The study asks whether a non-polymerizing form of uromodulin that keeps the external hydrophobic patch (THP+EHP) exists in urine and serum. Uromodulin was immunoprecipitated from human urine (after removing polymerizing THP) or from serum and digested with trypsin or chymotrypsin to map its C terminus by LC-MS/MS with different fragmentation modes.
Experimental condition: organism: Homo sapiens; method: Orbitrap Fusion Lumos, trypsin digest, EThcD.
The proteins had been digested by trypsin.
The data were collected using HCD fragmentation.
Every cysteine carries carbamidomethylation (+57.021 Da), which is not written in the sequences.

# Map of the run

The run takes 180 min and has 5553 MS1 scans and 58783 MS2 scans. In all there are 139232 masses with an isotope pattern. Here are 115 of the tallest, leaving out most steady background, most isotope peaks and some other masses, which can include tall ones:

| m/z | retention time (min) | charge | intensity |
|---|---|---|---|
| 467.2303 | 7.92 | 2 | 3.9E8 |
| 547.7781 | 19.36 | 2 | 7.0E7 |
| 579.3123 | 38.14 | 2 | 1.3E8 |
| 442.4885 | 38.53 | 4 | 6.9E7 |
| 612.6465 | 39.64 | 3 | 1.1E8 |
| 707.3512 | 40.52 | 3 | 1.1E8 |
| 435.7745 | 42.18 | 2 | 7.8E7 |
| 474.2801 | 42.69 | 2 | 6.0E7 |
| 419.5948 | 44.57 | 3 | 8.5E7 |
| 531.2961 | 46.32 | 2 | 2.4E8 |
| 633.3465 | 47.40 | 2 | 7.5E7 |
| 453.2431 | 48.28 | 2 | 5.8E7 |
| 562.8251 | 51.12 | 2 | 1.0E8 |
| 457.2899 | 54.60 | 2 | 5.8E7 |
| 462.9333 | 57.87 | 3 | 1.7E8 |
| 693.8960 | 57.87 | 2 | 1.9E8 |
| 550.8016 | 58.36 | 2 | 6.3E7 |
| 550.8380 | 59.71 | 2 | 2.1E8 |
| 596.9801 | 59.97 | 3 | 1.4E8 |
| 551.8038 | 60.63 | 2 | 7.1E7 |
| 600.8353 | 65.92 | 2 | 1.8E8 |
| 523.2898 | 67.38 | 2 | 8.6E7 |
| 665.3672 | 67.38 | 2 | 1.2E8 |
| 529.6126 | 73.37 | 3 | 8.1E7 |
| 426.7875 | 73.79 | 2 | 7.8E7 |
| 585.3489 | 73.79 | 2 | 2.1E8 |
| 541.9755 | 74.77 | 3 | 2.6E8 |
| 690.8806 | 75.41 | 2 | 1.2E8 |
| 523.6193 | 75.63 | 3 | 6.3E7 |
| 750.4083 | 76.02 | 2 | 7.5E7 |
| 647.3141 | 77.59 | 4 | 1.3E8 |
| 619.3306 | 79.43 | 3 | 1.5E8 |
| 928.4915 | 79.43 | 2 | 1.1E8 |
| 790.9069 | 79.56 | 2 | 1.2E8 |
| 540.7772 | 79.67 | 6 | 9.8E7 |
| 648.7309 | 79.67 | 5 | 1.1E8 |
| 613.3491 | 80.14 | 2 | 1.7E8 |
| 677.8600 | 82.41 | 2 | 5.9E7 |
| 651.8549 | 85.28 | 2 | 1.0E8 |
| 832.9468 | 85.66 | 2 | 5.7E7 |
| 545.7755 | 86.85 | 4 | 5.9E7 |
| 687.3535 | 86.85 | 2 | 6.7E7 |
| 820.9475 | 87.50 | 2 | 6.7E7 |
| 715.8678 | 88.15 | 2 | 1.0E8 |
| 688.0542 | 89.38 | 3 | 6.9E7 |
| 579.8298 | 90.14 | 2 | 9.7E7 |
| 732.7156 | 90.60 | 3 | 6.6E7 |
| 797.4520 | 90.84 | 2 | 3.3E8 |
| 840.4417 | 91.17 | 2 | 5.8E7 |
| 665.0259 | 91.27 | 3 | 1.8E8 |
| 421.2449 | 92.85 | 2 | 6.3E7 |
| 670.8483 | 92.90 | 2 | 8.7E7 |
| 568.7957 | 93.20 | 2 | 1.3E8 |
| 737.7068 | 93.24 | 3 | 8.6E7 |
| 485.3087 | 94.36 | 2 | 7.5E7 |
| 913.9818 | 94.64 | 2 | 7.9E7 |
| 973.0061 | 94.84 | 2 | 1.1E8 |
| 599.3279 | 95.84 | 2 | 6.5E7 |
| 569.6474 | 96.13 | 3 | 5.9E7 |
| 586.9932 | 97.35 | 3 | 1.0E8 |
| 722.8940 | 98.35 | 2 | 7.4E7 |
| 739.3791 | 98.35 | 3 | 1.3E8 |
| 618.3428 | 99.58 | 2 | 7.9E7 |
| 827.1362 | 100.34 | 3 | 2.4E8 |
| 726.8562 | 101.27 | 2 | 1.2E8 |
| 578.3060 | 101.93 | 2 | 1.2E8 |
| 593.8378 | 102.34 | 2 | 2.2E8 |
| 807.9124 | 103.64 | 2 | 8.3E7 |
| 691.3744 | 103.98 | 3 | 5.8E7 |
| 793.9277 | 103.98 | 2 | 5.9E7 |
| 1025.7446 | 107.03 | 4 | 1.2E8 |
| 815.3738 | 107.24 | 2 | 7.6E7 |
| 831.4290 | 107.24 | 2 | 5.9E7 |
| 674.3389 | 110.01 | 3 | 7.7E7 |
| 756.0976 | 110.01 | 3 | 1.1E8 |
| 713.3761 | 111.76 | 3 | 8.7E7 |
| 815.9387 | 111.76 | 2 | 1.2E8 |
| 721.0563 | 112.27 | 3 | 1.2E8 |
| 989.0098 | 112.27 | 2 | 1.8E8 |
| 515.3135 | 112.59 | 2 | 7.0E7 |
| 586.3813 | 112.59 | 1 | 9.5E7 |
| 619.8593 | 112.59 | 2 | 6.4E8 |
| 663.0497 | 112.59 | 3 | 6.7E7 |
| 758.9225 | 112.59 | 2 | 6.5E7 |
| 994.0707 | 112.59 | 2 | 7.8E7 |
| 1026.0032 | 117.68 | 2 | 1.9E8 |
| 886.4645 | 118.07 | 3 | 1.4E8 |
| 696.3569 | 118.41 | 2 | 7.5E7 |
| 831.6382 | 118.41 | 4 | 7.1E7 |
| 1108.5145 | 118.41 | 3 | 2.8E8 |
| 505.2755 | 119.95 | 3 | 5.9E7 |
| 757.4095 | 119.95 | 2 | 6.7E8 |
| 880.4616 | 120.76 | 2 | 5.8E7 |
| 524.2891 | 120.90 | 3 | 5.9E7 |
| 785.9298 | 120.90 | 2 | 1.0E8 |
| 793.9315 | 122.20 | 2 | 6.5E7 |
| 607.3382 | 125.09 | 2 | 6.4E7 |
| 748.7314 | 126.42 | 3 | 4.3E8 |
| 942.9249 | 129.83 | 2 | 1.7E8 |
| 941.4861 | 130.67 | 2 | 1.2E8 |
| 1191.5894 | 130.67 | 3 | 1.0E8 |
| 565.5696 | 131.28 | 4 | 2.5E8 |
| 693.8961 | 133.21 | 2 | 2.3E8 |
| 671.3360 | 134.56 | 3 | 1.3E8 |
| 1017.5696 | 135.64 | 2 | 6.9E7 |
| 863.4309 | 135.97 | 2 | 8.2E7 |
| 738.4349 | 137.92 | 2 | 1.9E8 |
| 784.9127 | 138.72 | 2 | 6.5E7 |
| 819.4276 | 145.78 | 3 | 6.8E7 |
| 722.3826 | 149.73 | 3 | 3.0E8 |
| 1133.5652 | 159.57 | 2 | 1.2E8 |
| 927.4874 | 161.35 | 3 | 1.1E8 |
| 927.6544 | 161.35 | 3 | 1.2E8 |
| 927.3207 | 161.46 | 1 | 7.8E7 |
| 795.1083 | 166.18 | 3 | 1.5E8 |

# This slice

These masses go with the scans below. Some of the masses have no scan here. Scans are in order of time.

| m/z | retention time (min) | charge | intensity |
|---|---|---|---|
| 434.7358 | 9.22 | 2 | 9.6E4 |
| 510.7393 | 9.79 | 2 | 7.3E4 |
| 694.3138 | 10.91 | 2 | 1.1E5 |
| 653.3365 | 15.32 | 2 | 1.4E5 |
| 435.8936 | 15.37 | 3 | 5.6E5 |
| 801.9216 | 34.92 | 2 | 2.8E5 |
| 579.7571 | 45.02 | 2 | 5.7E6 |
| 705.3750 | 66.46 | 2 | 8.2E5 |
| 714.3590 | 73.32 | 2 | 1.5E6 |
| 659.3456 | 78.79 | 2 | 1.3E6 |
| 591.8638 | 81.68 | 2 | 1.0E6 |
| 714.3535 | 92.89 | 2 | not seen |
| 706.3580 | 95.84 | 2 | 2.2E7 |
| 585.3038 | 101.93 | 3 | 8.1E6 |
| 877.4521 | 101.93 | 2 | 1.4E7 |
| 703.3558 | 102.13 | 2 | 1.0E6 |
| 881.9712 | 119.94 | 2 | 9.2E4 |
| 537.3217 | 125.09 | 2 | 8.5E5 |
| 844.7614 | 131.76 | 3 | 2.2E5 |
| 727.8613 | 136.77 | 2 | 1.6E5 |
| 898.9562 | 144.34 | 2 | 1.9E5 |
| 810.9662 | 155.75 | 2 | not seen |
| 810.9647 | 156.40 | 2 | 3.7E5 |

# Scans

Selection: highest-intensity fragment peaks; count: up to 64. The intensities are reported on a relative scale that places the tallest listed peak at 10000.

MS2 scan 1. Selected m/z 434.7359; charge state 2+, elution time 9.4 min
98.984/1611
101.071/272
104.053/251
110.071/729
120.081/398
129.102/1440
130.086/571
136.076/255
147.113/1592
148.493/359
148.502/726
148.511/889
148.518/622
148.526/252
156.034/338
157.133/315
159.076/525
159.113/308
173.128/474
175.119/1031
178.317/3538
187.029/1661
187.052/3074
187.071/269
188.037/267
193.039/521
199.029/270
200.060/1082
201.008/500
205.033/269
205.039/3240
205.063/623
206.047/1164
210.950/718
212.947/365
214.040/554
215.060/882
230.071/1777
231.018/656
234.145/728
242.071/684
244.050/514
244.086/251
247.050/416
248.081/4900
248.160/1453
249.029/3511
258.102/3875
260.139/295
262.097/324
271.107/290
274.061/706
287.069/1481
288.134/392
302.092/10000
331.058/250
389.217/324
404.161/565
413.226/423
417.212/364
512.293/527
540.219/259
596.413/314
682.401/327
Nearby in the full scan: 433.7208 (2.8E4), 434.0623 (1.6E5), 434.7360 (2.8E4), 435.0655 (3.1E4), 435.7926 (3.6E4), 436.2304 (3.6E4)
Peptide matches:
1) DAGLVHTR	0.80
2) ADLRHEK	0.10
More than one sequence is compatible with the scan.
Labelled peaks (best match): 175.119 -> y1, 413.226 -> y3, 512.293 -> y4, 682.401 -> y6, 187.071 -> b2, 159.076 -> a2, 110.071 -> H immonium

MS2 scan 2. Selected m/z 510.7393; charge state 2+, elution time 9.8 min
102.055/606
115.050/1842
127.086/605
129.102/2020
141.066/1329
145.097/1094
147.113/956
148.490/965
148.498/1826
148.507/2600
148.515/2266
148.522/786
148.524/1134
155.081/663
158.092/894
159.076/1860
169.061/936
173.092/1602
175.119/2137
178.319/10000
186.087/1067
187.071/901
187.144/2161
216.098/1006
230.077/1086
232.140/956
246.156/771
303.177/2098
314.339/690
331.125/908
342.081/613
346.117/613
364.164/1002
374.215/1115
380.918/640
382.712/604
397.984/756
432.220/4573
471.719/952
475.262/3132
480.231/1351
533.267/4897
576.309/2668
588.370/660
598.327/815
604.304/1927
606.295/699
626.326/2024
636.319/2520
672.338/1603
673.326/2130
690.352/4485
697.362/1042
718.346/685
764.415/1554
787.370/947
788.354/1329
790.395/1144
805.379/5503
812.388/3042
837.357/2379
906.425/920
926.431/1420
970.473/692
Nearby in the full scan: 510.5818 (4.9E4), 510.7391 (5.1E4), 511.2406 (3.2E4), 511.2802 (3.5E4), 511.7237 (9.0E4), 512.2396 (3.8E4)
Peptide matches:
1) [Carbamyl]-ATDNTTQAR	0.85
Labelled peaks: 175.119 -> y1, 246.156 -> y2, 374.215 -> y3, 475.262 -> y4, 576.309 -> y5, 690.352 -> y6, 805.379 -> y7, 906.425 -> y8, 115.050 -> b1, 216.098 -> b2, 331.125 -> b3, 158.092 -> y1-NH3, 672.338 -> y6-H2O, 673.326 -> y6-NH3, 787.370 -> y7-H2O, 788.354 -> y7-NH3

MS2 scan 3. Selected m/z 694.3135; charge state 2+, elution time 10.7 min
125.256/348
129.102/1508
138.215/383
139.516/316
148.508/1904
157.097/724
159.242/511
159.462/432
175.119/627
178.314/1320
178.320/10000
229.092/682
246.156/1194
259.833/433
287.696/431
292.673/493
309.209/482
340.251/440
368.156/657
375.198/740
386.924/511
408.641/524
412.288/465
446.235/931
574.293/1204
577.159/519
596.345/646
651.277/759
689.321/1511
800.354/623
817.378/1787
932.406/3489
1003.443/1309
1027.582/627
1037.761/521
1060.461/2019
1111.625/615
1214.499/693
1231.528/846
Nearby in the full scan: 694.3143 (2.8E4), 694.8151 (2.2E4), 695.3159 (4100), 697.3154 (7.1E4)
Peptide matches:
1) GVGNGADQDQAEAR	0.99
Labelled peaks: 175.119 -> y1, 246.156 -> y2, 375.198 -> y3, 446.235 -> y4, 574.293 -> y5, 689.321 -> y6, 817.378 -> y7, 932.406 -> y8, 1003.443 -> y9, 1060.461 -> y10, 1231.528 -> y12, 157.097 -> b2, 800.354 -> y7-NH3, 1214.499 -> y12-NH3, 368.156 -> b5-NH3, 129.102 -> a2, 229.092 -> internal-GNG

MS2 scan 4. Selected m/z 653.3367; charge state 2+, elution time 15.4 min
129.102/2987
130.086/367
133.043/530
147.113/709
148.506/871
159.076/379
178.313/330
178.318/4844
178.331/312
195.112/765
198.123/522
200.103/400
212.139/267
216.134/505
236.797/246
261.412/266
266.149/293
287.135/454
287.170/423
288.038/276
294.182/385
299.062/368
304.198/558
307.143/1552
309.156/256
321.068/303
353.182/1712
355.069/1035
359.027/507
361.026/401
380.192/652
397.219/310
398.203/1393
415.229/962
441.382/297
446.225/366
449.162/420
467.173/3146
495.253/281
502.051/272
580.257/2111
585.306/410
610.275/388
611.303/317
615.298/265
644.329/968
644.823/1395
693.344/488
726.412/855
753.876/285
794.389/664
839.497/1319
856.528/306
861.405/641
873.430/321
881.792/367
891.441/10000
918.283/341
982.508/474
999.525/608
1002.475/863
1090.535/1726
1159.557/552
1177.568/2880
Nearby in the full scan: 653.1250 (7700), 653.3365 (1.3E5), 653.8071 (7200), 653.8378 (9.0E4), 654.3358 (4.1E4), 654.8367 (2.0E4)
Peptide matches:
1) KSAQPTLICCK	0.99
Labelled peaks: 147.113 -> y1, 307.143 -> y2, 467.173 -> y3, 580.257 -> y4, 693.344 -> y5, 794.389 -> y6, 891.441 -> y7, 446.225 -> y7++, 1090.535 -> y9, 1177.568 -> y10, 216.134 -> b2, 287.170 -> b3, 415.229 -> b4, 726.412 -> b7, 839.497 -> b8, 999.525 -> b9, 1159.557 -> b10, 129.102 -> y1-H2O, 130.086 -> y1-NH3, 449.162 -> y3-H2O, 873.430 -> y7-H2O, 1002.475 -> y8-NH3, 198.123 -> b2-H2O, 397.219 -> b4-H2O, 398.203 -> b4-NH3, 495.253 -> b5-NH3, 982.508 -> b9-NH3, 644.329 -> precursor-H2O++, 644.823 -> precursor-NH3++, 159.076 -> internal-SA, 200.103 -> internal-AQ, 287.135 -> internal-SAQ, 321.068 -> internal-CC, 585.306 -> internal-PTLIC, 133.043 -> C(cam) immonium

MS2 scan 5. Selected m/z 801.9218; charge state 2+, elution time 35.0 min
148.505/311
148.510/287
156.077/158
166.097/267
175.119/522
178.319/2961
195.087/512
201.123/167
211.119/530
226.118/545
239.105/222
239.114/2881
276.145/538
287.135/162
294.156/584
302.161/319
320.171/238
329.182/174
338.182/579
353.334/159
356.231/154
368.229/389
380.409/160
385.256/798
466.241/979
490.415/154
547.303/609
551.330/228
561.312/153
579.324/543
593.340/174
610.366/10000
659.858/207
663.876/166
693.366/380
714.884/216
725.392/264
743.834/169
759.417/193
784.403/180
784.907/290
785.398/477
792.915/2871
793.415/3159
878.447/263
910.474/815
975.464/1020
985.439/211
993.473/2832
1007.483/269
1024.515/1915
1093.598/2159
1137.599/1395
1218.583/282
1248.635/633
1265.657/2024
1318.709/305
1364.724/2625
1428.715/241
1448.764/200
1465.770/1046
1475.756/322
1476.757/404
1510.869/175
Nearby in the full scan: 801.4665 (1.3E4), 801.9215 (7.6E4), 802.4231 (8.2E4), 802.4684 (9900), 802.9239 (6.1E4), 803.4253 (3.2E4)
Peptide matches:
1) HTVQLNGQDPQPLR	0.99
Labelled peaks: 175.119 -> y1, 385.256 -> y3, 610.366 -> y5, 725.392 -> y6, 910.474 -> y8, 1024.515 -> y9, 1137.599 -> y10, 1265.657 -> y11, 1364.724 -> y12, 1465.770 -> y13, 239.114 -> b2, 338.182 -> b3, 466.241 -> b4, 579.324 -> b5, 693.366 -> b6, 878.447 -> b8, 993.473 -> b9, 1218.583 -> b11, 1428.715 -> b13, 368.229 -> y3-NH3, 593.340 -> y5-NH3, 1007.483 -> y9-NH3, 1248.635 -> y11-NH3, 320.171 -> b3-H2O, 561.312 -> b5-H2O, 975.464 -> b9-H2O, 211.119 -> a2, 551.330 -> a5, 792.915 -> precursor-H2O++, 201.123 -> internal-TV, 226.118 -> internal-PQ, 329.182 -> internal-TVQ, 793.415 -> precursor-H2O++ isotope

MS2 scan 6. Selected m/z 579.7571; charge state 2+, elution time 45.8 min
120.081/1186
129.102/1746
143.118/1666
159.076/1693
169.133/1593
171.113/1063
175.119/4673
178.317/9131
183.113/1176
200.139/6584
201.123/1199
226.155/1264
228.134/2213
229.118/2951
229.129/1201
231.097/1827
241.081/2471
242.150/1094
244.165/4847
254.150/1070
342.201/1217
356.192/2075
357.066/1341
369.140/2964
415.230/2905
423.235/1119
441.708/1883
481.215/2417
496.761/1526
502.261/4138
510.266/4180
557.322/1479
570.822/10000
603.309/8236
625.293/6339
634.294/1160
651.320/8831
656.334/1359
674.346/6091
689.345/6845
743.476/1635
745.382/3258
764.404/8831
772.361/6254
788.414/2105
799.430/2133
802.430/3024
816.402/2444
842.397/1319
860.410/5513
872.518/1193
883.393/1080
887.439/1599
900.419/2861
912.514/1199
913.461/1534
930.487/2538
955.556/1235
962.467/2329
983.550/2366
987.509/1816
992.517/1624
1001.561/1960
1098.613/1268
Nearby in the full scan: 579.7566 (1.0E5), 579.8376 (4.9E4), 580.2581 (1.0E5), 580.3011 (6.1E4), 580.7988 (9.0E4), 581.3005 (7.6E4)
Peptide matches: no confident match
Part of the spectrum fits: REELGTLLAR (2+), giving 175.119 -> y1, 743.476 -> y7, 799.430 -> b7, 872.518 -> y8, 912.514 -> b8, 983.550 -> b9, 1001.561 -> y9

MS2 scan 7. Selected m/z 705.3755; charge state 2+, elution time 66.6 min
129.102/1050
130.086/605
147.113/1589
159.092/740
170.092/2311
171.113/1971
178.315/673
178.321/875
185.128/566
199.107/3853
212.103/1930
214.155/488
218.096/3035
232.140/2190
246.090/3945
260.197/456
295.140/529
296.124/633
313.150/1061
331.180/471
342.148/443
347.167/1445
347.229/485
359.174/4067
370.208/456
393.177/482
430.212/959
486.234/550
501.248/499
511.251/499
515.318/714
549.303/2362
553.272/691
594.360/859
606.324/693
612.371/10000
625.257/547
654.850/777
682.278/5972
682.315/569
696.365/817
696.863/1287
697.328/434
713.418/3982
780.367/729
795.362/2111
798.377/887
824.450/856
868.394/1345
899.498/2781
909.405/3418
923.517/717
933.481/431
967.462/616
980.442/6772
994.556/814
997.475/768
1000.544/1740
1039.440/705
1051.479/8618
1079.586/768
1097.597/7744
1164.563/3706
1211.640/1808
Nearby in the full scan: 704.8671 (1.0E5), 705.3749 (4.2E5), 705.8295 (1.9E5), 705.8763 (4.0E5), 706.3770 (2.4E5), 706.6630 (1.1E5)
Peptide matches:
1) TPNPTWTPPASIK	0.99
Labelled peaks: 147.113 -> y1, 260.197 -> y2, 347.229 -> y3, 515.318 -> y5, 612.371 -> y6, 713.418 -> y7, 899.498 -> y8, 1000.544 -> y9, 1097.597 -> y10, 549.303 -> y10++, 1211.640 -> y11, 606.324 -> y11++, 654.850 -> y12++, 199.107 -> b2, 313.150 -> b3, 511.251 -> b5, 697.328 -> b6, 798.377 -> b7, 129.102 -> y1-H2O, 130.086 -> y1-NH3, 594.360 -> y6-H2O, 1079.586 -> y10-H2O, 295.140 -> b3-H2O, 296.124 -> b3-NH3, 393.177 -> b4-NH3, 780.367 -> b7-H2O, 171.113 -> a2, 696.365 -> precursor-H2O++, 696.863 -> precursor-NH3++, 212.103 -> internal-PN, 486.234 -> internal-PTWT, 159.092 -> W immonium
Probably co-isolated: NMLAANIGYDDGR (2+), giving 232.140 -> y2, 246.090 -> b2, 347.167 -> y3, 359.174 -> b3, 430.212 -> b4, 501.248 -> b5, 625.257 -> y5, 682.278 -> y6, 795.362 -> y7, 909.405 -> y8, 980.442 -> y9, 1051.479 -> y10, 1164.563 -> y11

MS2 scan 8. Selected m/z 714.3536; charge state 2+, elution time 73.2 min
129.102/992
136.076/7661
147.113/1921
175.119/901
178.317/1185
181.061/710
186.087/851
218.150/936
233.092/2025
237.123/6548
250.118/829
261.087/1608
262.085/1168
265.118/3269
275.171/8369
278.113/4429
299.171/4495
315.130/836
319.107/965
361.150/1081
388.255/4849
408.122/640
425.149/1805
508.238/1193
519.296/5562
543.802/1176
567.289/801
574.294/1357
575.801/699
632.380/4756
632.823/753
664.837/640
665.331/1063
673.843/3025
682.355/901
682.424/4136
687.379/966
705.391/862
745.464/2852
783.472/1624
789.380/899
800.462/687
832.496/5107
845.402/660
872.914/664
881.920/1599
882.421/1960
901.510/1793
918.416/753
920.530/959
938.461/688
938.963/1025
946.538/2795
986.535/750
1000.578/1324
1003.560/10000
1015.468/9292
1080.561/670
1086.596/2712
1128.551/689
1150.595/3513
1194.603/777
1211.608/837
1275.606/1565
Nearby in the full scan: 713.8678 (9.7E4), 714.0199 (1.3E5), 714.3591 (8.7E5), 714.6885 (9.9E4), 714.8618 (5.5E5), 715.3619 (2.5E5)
Peptide matches:
1) YNM[Oxidation]GNSLLMIGAK	0.99
Labelled peaks: 147.113 -> y1, 218.150 -> y2, 275.171 -> y3, 388.255 -> y4, 519.296 -> y5, 632.380 -> y6, 745.464 -> y7, 832.496 -> y8, 946.538 -> y9, 1003.560 -> y10, 1150.595 -> y11, 575.801 -> y11++, 632.823 -> y12++, 278.113 -> b2, 425.149 -> b3, 129.102 -> y1-H2O, 986.535 -> y10-NH3, 1086.596 -> y11-CH4SO, 543.802 -> y11-CH4SO++, 567.289 -> y11-NH3++, 261.087 -> b2-NH3, 361.150 -> b3-CH4SO, 408.122 -> b3-NH3, 250.118 -> a2, 682.355 -> precursor-CH4SO++, 262.085 -> internal-NM[Oxidation], 319.107 -> internal-NM[Oxidation]G, 136.076 -> Y immonium
Probably co-isolated: TYIGQGYYNCHTPSPILR (3+), giving 175.119 -> y1, 265.118 -> b2, 682.424 -> y6, 783.472 -> y7, 920.530 -> y8, 1080.561 -> y9, 1194.603 -> y10

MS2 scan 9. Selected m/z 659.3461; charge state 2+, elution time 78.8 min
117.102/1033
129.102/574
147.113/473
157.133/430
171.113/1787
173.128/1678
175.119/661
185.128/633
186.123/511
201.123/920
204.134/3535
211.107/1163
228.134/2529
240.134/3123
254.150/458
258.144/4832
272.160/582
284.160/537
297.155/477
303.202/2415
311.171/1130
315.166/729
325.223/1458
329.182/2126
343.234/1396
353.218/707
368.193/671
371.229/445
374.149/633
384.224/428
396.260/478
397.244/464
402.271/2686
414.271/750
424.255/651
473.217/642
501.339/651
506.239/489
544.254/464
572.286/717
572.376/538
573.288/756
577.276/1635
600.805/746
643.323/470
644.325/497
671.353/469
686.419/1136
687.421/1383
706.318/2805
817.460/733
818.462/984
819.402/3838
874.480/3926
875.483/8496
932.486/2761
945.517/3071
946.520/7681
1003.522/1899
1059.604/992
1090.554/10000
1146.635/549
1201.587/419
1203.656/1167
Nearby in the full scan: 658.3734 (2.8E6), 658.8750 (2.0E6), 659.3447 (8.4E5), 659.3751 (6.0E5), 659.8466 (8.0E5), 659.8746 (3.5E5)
Peptide matches:
1) VQSALLEAMAER	0.99
Labelled peaks: 175.119 -> y1, 506.239 -> y4, 577.276 -> y5, 706.318 -> y6, 819.402 -> y7, 932.486 -> y8, 1003.522 -> y9, 1090.554 -> y10, 228.134 -> b2, 315.166 -> b3, 1201.587 -> y11-NH3, 600.805 -> y11-H2O++, 211.107 -> b2-NH3, 297.155 -> b3-H2O, 368.193 -> b4-H2O, 254.150 -> internal-SAL-H2O, 272.160 -> internal-SAL

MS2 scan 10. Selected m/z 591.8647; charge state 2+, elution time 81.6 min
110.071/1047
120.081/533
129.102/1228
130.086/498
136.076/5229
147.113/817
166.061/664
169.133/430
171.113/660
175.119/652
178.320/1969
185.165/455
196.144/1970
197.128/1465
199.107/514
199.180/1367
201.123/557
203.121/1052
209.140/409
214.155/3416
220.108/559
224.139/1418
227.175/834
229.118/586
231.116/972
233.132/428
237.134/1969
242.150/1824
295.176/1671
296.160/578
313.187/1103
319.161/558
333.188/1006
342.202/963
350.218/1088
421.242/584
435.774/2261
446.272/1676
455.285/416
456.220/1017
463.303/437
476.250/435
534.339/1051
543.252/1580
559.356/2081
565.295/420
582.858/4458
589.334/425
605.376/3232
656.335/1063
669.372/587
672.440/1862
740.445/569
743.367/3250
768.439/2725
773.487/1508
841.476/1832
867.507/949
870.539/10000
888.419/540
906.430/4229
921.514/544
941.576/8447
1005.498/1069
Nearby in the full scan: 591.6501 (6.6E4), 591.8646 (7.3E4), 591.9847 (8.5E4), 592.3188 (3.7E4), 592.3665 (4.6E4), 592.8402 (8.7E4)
Peptide matches:
1) QIAPTLLIASR	0.99
Labelled peaks: 175.119 -> y1, 333.188 -> y3, 446.272 -> y4, 559.356 -> y5, 672.440 -> y6, 773.487 -> y7, 870.539 -> y8, 435.774 -> y8++, 941.576 -> y9, 242.150 -> b2, 313.187 -> b3, 224.139 -> b2-H2O, 295.176 -> b3-H2O, 296.160 -> b3-NH3, 214.155 -> a2, 582.858 -> precursor-H2O++, 171.113 -> internal-PT-CO, 199.107 -> internal-PT, 199.180 -> internal-LL-CO, 227.175 -> internal-LL

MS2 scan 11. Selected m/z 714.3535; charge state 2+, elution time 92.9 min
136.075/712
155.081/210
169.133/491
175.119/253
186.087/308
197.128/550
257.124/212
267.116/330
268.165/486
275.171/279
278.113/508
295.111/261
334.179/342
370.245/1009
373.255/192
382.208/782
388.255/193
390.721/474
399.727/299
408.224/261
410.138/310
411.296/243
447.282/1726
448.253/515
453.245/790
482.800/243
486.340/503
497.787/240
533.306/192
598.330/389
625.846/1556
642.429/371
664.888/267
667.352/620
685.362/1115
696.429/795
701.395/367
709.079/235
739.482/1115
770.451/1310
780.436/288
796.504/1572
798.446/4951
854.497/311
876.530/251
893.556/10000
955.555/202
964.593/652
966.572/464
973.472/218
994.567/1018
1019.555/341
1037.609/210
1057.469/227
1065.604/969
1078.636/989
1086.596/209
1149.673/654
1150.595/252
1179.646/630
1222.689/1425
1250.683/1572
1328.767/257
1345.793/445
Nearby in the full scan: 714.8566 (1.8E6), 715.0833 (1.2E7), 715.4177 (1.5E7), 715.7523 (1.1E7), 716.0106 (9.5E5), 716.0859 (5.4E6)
Same precursor as scan 8, but 20 min later. A modification may sit on another residue here, which would move the fragments between the two sites. The peaks in common include scan 8's b2, y3, y4 and y11.
Peptide matches:
1) YNMGNSLLM[Oxidation]IGAK	0.85
Labelled peaks: 275.171 -> y3, 388.255 -> y4, 1019.555 -> y10, 1150.595 -> y11, 278.113 -> b2, 370.245 -> y4-H2O, 955.555 -> y10-CH4SO, 1086.596 -> y11-CH4SO, 136.075 -> Y immonium
Probably co-isolated: RELAQSLPVANAPGPGVIVVR (3+), giving 175.119 -> y1, 373.255 -> y3, 486.340 -> y4, 598.330 -> b5, 642.429 -> y6, 685.362 -> b6, 739.482 -> y7, 796.504 -> y8, 798.446 -> b7, 893.556 -> y9, 964.593 -> y10, 994.567 -> b9, 1065.604 -> b10, 1078.636 -> y11, 1149.673 -> y12, 1179.646 -> b11, 1250.683 -> b12, 1345.793 -> y14

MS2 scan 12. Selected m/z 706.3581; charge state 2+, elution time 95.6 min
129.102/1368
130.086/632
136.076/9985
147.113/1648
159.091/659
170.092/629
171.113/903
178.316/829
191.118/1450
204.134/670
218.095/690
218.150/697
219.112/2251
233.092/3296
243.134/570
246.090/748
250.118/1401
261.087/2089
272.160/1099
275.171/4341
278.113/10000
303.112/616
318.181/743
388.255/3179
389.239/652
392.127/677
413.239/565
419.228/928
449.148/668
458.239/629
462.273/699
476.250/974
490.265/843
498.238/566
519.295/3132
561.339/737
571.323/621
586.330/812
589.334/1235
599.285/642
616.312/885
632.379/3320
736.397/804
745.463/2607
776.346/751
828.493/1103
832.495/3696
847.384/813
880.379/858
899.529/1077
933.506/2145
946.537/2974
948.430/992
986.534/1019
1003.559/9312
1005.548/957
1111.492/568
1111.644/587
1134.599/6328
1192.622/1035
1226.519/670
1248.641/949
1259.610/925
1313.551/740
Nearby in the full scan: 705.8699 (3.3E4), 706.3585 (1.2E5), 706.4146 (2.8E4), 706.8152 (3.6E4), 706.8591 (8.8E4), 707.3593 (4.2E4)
Relative to scan 11, the neutral mass is about 15.99 Da lighter. Recurring here: scan 11's b2, y3 and y4. Shifted by that mass: scan 11's y10 to 1003.559, y11 to 1134.599.
Peptide matches:
1) YNMGNSLLMIGAK	0.99
Labelled peaks: 147.113 -> y1, 218.150 -> y2, 275.171 -> y3, 388.255 -> y4, 519.295 -> y5, 632.379 -> y6, 745.463 -> y7, 832.495 -> y8, 946.537 -> y9, 1003.559 -> y10, 1134.599 -> y11, 1248.641 -> y12, 278.113 -> b2, 129.102 -> y1-H2O, 130.086 -> y1-NH3, 986.534 -> y10-NH3, 616.312 -> y12-NH3++, 261.087 -> b2-NH3, 392.127 -> b3-NH3, 449.148 -> b4-NH3, 250.118 -> a2, 171.113 -> internal-IG, 218.095 -> internal-NM-CO, 246.090 -> internal-NM, 303.112 -> internal-NMG, 136.076 -> Y immonium

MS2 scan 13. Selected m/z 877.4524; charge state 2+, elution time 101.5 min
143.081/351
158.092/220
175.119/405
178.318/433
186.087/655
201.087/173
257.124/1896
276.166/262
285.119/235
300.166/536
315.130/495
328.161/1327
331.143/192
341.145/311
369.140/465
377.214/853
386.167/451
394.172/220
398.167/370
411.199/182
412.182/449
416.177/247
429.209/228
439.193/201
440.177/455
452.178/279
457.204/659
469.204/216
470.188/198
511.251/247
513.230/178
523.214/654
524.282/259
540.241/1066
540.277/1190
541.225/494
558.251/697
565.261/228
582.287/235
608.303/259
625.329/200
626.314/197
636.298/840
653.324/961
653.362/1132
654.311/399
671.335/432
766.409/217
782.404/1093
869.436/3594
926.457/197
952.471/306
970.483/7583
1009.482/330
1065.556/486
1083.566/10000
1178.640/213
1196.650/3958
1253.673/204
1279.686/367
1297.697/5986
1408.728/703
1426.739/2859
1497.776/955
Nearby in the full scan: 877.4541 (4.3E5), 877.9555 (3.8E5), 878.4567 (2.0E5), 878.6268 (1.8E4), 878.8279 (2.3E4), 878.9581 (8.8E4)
Peptide matches:
1) AANAETILTSELYTTR	0.99
Labelled peaks: 175.119 -> y1, 276.166 -> y2, 377.214 -> y3, 540.277 -> y4, 653.362 -> y5, 782.404 -> y6, 869.436 -> y7, 970.483 -> y8, 1083.566 -> y9, 1196.650 -> y10, 1297.697 -> y11, 1426.739 -> y12, 1497.776 -> y13, 143.081 -> b2, 257.124 -> b3, 328.161 -> b4, 457.204 -> b5, 558.251 -> b6, 671.335 -> b7, 158.092 -> y1-NH3, 952.471 -> y8-H2O, 1065.556 -> y9-H2O, 1178.640 -> y10-H2O, 1279.686 -> y11-H2O, 1408.728 -> y12-H2O, 439.193 -> b5-H2O, 440.177 -> b5-NH3, 540.241 -> b6-H2O, 541.225 -> b6-NH3, 653.324 -> b7-H2O, 654.311 -> b7-NH3, 766.409 -> b8-H2O, 300.166 -> a4, 429.209 -> a5, 186.087 -> internal-AN, 201.087 -> internal-AE, 315.130 -> internal-NAE, 386.167 -> internal-ANAE, 416.177 -> internal-NAET

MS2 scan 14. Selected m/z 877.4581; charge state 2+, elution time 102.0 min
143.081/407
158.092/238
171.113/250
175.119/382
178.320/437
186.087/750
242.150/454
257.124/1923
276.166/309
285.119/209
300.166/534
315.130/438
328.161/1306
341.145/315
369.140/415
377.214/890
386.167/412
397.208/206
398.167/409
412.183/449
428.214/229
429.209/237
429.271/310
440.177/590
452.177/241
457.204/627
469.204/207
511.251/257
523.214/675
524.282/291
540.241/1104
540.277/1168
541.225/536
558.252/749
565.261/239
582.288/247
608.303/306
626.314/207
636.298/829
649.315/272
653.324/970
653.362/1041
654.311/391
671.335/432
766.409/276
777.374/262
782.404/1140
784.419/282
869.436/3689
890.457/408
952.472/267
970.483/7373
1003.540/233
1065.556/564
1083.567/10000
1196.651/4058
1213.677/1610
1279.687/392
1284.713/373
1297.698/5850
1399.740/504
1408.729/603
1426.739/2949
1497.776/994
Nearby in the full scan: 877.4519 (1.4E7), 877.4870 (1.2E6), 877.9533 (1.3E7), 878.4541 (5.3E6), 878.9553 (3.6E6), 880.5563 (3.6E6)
The same precursor as scan 13 and at about the same time. Recurring here: that scan's y6, y7, y8, y9, y10, y11, y12 and y13.
Peptide matches:
1) AANAETILTSELYTTR	0.90
Labelled peaks: 175.119 -> y1, 276.166 -> y2, 377.214 -> y3, 540.277 -> y4, 653.362 -> y5, 782.404 -> y6, 869.436 -> y7, 970.483 -> y8, 1083.567 -> y9, 1196.651 -> y10, 1297.698 -> y11, 1426.739 -> y12, 1497.776 -> y13, 143.081 -> b2, 257.124 -> b3, 328.161 -> b4, 457.204 -> b5, 558.252 -> b6, 671.335 -> b7, 784.419 -> b8, 158.092 -> y1-NH3, 952.472 -> y8-H2O, 1065.556 -> y9-H2O, 1279.687 -> y11-H2O, 1408.729 -> y12-H2O, 440.177 -> b5-NH3, 540.241 -> b6-H2O, 541.225 -> b6-NH3, 653.324 -> b7-H2O, 654.311 -> b7-NH3, 766.409 -> b8-H2O, 300.166 -> a4, 429.209 -> a5, 186.087 -> internal-AN, 315.130 -> internal-NAE, 386.167 -> internal-ANAE, 429.271 -> internal-TILT

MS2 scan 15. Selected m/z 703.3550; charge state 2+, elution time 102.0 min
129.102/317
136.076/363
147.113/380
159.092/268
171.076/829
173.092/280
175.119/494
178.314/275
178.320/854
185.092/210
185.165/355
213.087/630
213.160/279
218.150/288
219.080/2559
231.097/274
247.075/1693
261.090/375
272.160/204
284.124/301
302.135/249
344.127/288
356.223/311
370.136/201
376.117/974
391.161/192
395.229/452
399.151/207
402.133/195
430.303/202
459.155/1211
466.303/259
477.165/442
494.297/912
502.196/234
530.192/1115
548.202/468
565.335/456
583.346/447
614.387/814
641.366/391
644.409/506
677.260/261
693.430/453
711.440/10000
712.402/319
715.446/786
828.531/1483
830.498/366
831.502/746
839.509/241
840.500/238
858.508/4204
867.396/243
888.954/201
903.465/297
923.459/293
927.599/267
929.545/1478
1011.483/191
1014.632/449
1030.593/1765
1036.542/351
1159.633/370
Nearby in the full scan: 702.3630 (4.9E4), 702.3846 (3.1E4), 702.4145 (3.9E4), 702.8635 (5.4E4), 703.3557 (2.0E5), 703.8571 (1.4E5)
Peptide matches:
1) DMETAFPPSLVAK	0.99
Labelled peaks: 147.113 -> y1, 218.150 -> y2, 430.303 -> y4, 614.387 -> y6, 711.440 -> y7, 356.223 -> y7++, 858.508 -> y8, 929.545 -> y9, 1030.593 -> y10, 1159.633 -> y11, 247.075 -> b2, 376.117 -> b3, 477.165 -> b4, 548.202 -> b5, 129.102 -> y1-H2O, 693.430 -> y7-H2O, 840.500 -> y8-H2O, 459.155 -> b4-H2O, 530.192 -> b5-H2O, 677.260 -> b6-H2O, 219.080 -> a2, 173.092 -> internal-TA, 185.092 -> internal-PS, 185.165 -> internal-LV-CO, 213.087 -> internal-ET-H2O, 213.160 -> internal-LV, 231.097 -> internal-ET, 261.090 -> internal-ME, 284.124 -> internal-ETA-H2O, 302.135 -> internal-ETA, 395.229 -> internal-PPSL, 494.297 -> internal-PPSLV, 565.335 -> internal-PPSLVA

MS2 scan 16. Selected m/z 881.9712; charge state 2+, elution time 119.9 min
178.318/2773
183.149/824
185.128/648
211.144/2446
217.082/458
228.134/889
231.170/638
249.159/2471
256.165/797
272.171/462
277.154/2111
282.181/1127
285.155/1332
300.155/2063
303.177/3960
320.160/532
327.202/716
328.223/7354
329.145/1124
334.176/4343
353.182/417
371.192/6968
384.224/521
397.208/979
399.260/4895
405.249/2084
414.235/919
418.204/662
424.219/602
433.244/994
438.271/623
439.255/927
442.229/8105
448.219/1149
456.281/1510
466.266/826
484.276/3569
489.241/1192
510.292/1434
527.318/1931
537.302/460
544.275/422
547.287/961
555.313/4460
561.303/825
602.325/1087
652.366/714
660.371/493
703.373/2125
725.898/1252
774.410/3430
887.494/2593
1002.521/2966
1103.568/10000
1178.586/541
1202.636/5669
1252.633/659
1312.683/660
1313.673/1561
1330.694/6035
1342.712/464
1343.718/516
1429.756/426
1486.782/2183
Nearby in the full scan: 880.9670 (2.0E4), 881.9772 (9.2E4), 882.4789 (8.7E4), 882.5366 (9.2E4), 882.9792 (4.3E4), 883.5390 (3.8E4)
Peptide matches:
1) IYGVQVTDLATLADQR	0.99
Labelled peaks: 303.177 -> y2, 418.204 -> y3, 489.241 -> y4, 602.325 -> y5, 703.373 -> y6, 774.410 -> y7, 887.494 -> y8, 1002.521 -> y9, 1103.568 -> y10, 1202.636 -> y11, 1330.694 -> y12, 1429.756 -> y13, 1486.782 -> y14, 277.154 -> b2, 334.176 -> b3, 433.244 -> b4, 561.303 -> b5, 660.371 -> b6, 1312.683 -> y12-H2O, 1313.673 -> y12-NH3, 544.275 -> b5-NH3, 249.159 -> a2, 405.249 -> a4, 185.128 -> internal-LA, 217.082 -> internal-TD, 228.134 -> internal-VQ, 285.155 -> internal-GVQ, 300.155 -> internal-DLA, 320.160 -> internal-YGV, 327.202 -> internal-VQV, 384.224 -> internal-GVQV, 399.260 -> internal-LATL, 448.219 -> internal-YGVQ

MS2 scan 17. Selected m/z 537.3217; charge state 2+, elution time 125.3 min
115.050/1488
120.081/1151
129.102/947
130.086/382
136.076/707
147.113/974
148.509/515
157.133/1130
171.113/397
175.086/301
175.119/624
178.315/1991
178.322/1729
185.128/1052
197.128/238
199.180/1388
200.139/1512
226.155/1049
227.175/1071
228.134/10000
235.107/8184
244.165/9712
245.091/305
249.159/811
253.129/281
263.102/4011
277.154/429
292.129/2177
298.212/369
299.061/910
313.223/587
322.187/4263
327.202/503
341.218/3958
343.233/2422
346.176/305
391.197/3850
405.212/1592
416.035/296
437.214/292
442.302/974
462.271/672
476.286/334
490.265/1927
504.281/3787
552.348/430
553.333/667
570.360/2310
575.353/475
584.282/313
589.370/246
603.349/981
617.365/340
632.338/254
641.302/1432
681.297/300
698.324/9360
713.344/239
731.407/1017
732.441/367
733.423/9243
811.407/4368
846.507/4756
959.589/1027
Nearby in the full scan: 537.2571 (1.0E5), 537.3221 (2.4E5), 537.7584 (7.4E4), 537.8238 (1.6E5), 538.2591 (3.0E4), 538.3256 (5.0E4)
Peptide matches:
1) [Carbamyl]-ALLYQVVPK	0.90
Labelled peaks: 147.113 -> y1, 244.165 -> y2, 343.233 -> y3, 442.302 -> y4, 570.360 -> y5, 733.423 -> y6, 846.507 -> y7, 959.589 -> y8, 115.050 -> b1, 228.134 -> b2, 341.218 -> b3, 504.281 -> b4, 632.338 -> b5, 731.407 -> b6, 129.102 -> y1-H2O, 130.086 -> y1-NH3, 226.155 -> y2-H2O, 553.333 -> y5-NH3, 200.139 -> a2, 313.223 -> a3, 476.286 -> a4, 197.128 -> internal-VP, 199.180 -> internal-LL-CO, 227.175 -> internal-LL, 249.159 -> internal-LY-CO, 277.154 -> internal-LY, 292.129 -> internal-YQ, 327.202 -> internal-QVV, 391.197 -> internal-YQV, 405.212 -> internal-LYQ, 490.265 -> internal-YQVV, 136.076 -> Y immonium

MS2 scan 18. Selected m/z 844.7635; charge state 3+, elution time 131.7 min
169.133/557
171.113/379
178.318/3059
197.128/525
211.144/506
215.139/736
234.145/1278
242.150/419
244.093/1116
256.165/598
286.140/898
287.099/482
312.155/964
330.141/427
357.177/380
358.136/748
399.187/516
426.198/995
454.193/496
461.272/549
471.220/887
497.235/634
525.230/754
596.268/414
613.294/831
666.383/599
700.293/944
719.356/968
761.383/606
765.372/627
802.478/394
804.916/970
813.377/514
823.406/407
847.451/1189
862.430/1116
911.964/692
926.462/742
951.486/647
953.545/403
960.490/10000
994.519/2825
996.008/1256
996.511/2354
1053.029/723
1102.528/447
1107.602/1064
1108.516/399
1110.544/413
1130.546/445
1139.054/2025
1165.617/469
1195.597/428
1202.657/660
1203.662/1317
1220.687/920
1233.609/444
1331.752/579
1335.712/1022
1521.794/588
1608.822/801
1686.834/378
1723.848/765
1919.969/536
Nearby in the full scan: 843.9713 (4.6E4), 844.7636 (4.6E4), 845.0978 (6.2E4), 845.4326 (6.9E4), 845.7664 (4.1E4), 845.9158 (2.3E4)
Peptide matches:
1) AALGDNAPVDSWDLIFKEENISK	0.50
2) AALGDNAPVDSWDLIFKEENLSK	0.50
Mass alone cannot separate the I and L versions.
Labelled peaks (best match): 234.145 -> y2, 461.272 -> y4, 719.356 -> y6, 847.451 -> y7, 994.519 -> y8, 1107.602 -> y9, 1220.687 -> y10, 1335.712 -> y11, 1521.794 -> y12, 1608.822 -> y13, 804.916 -> y13++, 1723.848 -> y14, 862.430 -> y14++, 911.964 -> y15++, 1919.969 -> y16, 960.490 -> y16++, 996.008 -> y17++, 1053.029 -> y18++, 1110.544 -> y19++, 1139.054 -> y20++, 1195.597 -> y21++, 256.165 -> b3, 613.294 -> b7, 1203.662 -> y10-NH3, 951.486 -> y16-H2O++, 1130.546 -> y20-NH3++, 525.230 -> b6-NH3, 596.268 -> b7-NH3, 169.133 -> internal-PV-CO, 171.113 -> internal-LG, 197.128 -> internal-PV, 242.150 -> internal-ALG, 244.093 -> internal-EN, 286.140 -> internal-LGD, 287.099 -> internal-GDN, 312.155 -> internal-PVD, 357.177 -> internal-ENI, 358.136 -> internal-GDNA, 399.187 -> internal-PVDS, 700.293 -> internal-PVDSWD, 996.511 -> y17++ isotope

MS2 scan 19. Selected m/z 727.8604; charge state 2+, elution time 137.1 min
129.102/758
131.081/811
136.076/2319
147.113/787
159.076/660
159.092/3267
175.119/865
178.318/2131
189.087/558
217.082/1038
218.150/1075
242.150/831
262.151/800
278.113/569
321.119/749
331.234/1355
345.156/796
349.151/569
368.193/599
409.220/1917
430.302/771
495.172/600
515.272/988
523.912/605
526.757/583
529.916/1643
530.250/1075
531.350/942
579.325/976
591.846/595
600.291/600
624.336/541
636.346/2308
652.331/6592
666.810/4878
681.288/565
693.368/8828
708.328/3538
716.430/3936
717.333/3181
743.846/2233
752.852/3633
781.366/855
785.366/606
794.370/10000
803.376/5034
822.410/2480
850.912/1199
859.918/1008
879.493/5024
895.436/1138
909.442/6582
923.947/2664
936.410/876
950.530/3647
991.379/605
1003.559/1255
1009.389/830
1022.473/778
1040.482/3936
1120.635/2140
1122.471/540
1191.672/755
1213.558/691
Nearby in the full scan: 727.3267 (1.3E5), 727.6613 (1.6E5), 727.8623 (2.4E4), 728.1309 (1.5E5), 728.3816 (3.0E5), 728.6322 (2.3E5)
Peptide matches:
1) [Carbamyl]-YNMGNSLLMIGAK	0.40
Labelled peaks: 147.113 -> y1, 218.150 -> y2, 1003.559 -> y10, 321.119 -> b2, 129.102 -> y1-H2O, 136.076 -> Y immonium

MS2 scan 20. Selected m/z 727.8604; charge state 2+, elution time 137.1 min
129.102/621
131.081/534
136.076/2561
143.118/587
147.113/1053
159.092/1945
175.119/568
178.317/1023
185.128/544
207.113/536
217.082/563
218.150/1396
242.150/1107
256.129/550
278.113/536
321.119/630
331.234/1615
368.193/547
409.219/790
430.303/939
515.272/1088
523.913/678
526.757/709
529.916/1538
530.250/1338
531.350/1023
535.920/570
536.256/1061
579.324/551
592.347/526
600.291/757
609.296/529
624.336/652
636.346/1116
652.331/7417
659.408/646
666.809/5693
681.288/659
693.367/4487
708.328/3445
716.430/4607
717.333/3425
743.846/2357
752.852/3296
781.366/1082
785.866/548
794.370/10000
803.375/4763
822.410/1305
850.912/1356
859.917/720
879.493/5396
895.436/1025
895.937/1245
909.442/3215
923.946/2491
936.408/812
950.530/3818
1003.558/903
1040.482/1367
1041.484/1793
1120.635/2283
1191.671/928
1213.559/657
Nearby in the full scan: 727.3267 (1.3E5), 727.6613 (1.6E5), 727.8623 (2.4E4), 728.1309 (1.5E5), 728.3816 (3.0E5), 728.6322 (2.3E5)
Peptide matches:
1) [Carbamyl]-YNMGNSLLMIGAK	0.40
Labelled peaks: 147.113 -> y1, 218.150 -> y2, 1003.558 -> y10, 321.119 -> b2, 129.102 -> y1-H2O, 136.076 -> Y immonium

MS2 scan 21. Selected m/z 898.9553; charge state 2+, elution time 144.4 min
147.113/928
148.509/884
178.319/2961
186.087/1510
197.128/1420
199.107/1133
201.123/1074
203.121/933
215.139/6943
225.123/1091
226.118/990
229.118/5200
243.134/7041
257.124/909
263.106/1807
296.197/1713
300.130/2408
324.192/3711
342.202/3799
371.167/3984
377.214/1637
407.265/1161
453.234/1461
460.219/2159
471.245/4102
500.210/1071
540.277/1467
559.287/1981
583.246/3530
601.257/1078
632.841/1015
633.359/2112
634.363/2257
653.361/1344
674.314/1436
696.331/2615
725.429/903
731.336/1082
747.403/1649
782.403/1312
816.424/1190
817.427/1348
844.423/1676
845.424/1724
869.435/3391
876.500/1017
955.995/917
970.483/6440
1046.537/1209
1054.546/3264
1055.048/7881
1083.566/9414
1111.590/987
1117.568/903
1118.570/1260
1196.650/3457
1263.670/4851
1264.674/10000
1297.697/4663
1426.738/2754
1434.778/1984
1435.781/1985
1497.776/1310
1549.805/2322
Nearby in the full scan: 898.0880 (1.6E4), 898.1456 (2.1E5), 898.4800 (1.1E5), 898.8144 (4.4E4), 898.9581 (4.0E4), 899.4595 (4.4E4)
Against scan 14, this peptide measures about 42.99 Da heavier. Shared peaks include that scan's y6, y7, y8, y9, y10, y11, y12 and y13. Shifted by that mass: scan 14's b5 to 500.210, b6 to 601.257.
Peptide matches:
1) [Carbamyl]-AANAETILTSELYTTR	0.85
Labelled peaks: 377.214 -> y3, 540.277 -> y4, 653.361 -> y5, 782.403 -> y6, 869.435 -> y7, 970.483 -> y8, 1083.566 -> y9, 1196.650 -> y10, 1297.697 -> y11, 1426.738 -> y12, 1497.776 -> y13, 186.087 -> b2, 300.130 -> b3, 371.167 -> b4, 500.210 -> b5, 601.257 -> b6, 583.246 -> b6-H2O, 696.331 -> b7-H2O, 257.124 -> internal-ANA

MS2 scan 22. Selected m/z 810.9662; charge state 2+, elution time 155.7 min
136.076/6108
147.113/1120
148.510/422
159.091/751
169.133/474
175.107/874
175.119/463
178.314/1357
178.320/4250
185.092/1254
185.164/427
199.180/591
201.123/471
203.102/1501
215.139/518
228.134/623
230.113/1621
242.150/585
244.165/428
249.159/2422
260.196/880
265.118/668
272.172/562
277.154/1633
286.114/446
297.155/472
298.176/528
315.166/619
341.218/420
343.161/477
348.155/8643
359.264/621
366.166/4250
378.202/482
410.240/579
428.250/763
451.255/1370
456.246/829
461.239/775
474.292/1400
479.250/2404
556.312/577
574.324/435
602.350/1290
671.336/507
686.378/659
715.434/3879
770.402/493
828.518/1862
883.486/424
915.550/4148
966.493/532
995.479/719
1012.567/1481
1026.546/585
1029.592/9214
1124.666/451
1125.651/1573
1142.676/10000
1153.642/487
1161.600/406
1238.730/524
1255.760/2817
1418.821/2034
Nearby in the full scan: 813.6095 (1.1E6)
Peptide matches:
1) TTYILNSILQDVIK	0.99
Labelled peaks: 147.113 -> y1, 260.196 -> y2, 359.264 -> y3, 474.292 -> y4, 602.350 -> y5, 715.434 -> y6, 828.518 -> y7, 915.550 -> y8, 1029.592 -> y9, 1142.676 -> y10, 1255.760 -> y11, 1418.821 -> y12, 203.102 -> b2, 366.166 -> b3, 479.250 -> b4, 1012.567 -> y9-NH3, 1124.666 -> y10-H2O, 1125.651 -> y10-NH3, 1238.730 -> y11-NH3, 185.092 -> b2-H2O, 348.155 -> b3-H2O, 461.239 -> b4-H2O, 574.324 -> b5-H2O, 175.107 -> a2, 451.255 -> a4, 201.123 -> internal-SI, 228.134 -> internal-LN, 242.150 -> internal-LQ, 249.159 -> internal-YI-CO, 265.118 -> internal-TY, 277.154 -> internal-YI, 297.155 -> internal-LNS-H2O, 315.166 -> internal-LNS, 341.218 -> internal-ILN, 343.161 -> internal-QDV, 378.202 -> internal-TYI, 428.250 -> internal-ILNS, 456.246 -> internal-LQDV, 136.076 -> Y immonium

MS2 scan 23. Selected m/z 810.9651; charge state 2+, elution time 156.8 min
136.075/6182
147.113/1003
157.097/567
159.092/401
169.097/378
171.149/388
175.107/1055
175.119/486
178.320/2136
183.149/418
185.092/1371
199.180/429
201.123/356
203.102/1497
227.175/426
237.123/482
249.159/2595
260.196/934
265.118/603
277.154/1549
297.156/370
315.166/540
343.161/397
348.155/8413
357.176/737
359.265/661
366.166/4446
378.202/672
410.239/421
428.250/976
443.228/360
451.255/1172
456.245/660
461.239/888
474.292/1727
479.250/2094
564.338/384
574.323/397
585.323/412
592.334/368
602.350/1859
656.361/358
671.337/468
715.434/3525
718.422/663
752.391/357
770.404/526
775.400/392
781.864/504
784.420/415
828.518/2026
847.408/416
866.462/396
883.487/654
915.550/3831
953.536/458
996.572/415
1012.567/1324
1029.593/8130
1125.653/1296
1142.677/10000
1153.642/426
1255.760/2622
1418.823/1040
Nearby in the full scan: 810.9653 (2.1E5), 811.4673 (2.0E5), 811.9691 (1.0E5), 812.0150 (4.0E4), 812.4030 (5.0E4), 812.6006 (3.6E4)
The same precursor as scan 22. Shared peaks include scan 22's y5, y6, y7, y8, y9, y10, y11 and y12.
Peptide matches:
1) TTYILNSILQDVIK	0.99
Labelled peaks: 147.113 -> y1, 260.196 -> y2, 359.265 -> y3, 474.292 -> y4, 602.350 -> y5, 715.434 -> y6, 828.518 -> y7, 915.550 -> y8, 1029.593 -> y9, 1142.677 -> y10, 1255.760 -> y11, 1418.823 -> y12, 203.102 -> b2, 366.166 -> b3, 479.250 -> b4, 592.334 -> b5, 585.323 -> y5-NH3, 1012.567 -> y9-NH3, 1125.653 -> y10-NH3, 185.092 -> b2-H2O, 348.155 -> b3-H2O, 461.239 -> b4-H2O, 574.323 -> b5-H2O, 775.400 -> b7-H2O, 175.107 -> a2, 451.255 -> a4, 564.338 -> a5, 199.180 -> internal-IL-CO, 201.123 -> internal-SI, 227.175 -> internal-IL, 237.123 -> internal-TY-CO, 249.159 -> internal-YI-CO, 265.118 -> internal-TY, 277.154 -> internal-YI, 297.156 -> internal-LNS-H2O, 315.166 -> internal-LNS, 343.161 -> internal-QDV, 357.176 -> internal-LQD, 378.202 -> internal-TYI, 428.250 -> internal-ILNS, 456.245 -> internal-LQDV, 136.075 -> Y immonium

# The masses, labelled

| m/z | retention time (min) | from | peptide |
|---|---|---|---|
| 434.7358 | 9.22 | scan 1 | DAGLVHTR (uncertain) |
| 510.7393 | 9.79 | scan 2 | [Carbamyl]-ATDNTTQAR |
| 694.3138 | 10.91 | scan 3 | GVGNGADQDQAEAR |
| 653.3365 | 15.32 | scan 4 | KSAQPTLICCK |
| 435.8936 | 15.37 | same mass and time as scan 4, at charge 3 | KSAQPTLICCK |
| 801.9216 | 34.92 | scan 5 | HTVQLNGQDPQPLR |
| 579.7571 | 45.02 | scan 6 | unlabelled |
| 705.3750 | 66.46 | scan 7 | TPNPTWTPPASIK |
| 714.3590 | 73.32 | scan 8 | YNM[Oxidation]GNSLLMIGAK |
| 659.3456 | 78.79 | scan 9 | VQSALLEAMAER |
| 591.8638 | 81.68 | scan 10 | QIAPTLLIASR |
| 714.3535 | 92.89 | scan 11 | YNMGNSLLM[Oxidation]IGAK |
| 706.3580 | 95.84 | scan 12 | YNMGNSLLMIGAK |
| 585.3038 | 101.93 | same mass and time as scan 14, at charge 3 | AANAETILTSELYTTR |
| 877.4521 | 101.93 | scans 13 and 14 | AANAETILTSELYTTR |
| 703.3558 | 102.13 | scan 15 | DMETAFPPSLVAK |
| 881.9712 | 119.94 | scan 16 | IYGVQVTDLATLADQR |
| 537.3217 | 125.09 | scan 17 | [Carbamyl]-ALLYQVVPK |
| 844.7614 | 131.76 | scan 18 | AALGDNAPVDSWDLIFKEENISK (I or L uncertain) |
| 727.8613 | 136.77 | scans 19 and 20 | [Carbamyl]-YNMGNSLLMIGAK (only a guess) |
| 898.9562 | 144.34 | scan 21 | [Carbamyl]-AANAETILTSELYTTR |
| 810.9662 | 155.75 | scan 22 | TTYILNSILQDVIK |
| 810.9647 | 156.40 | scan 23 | TTYILNSILQDVIK |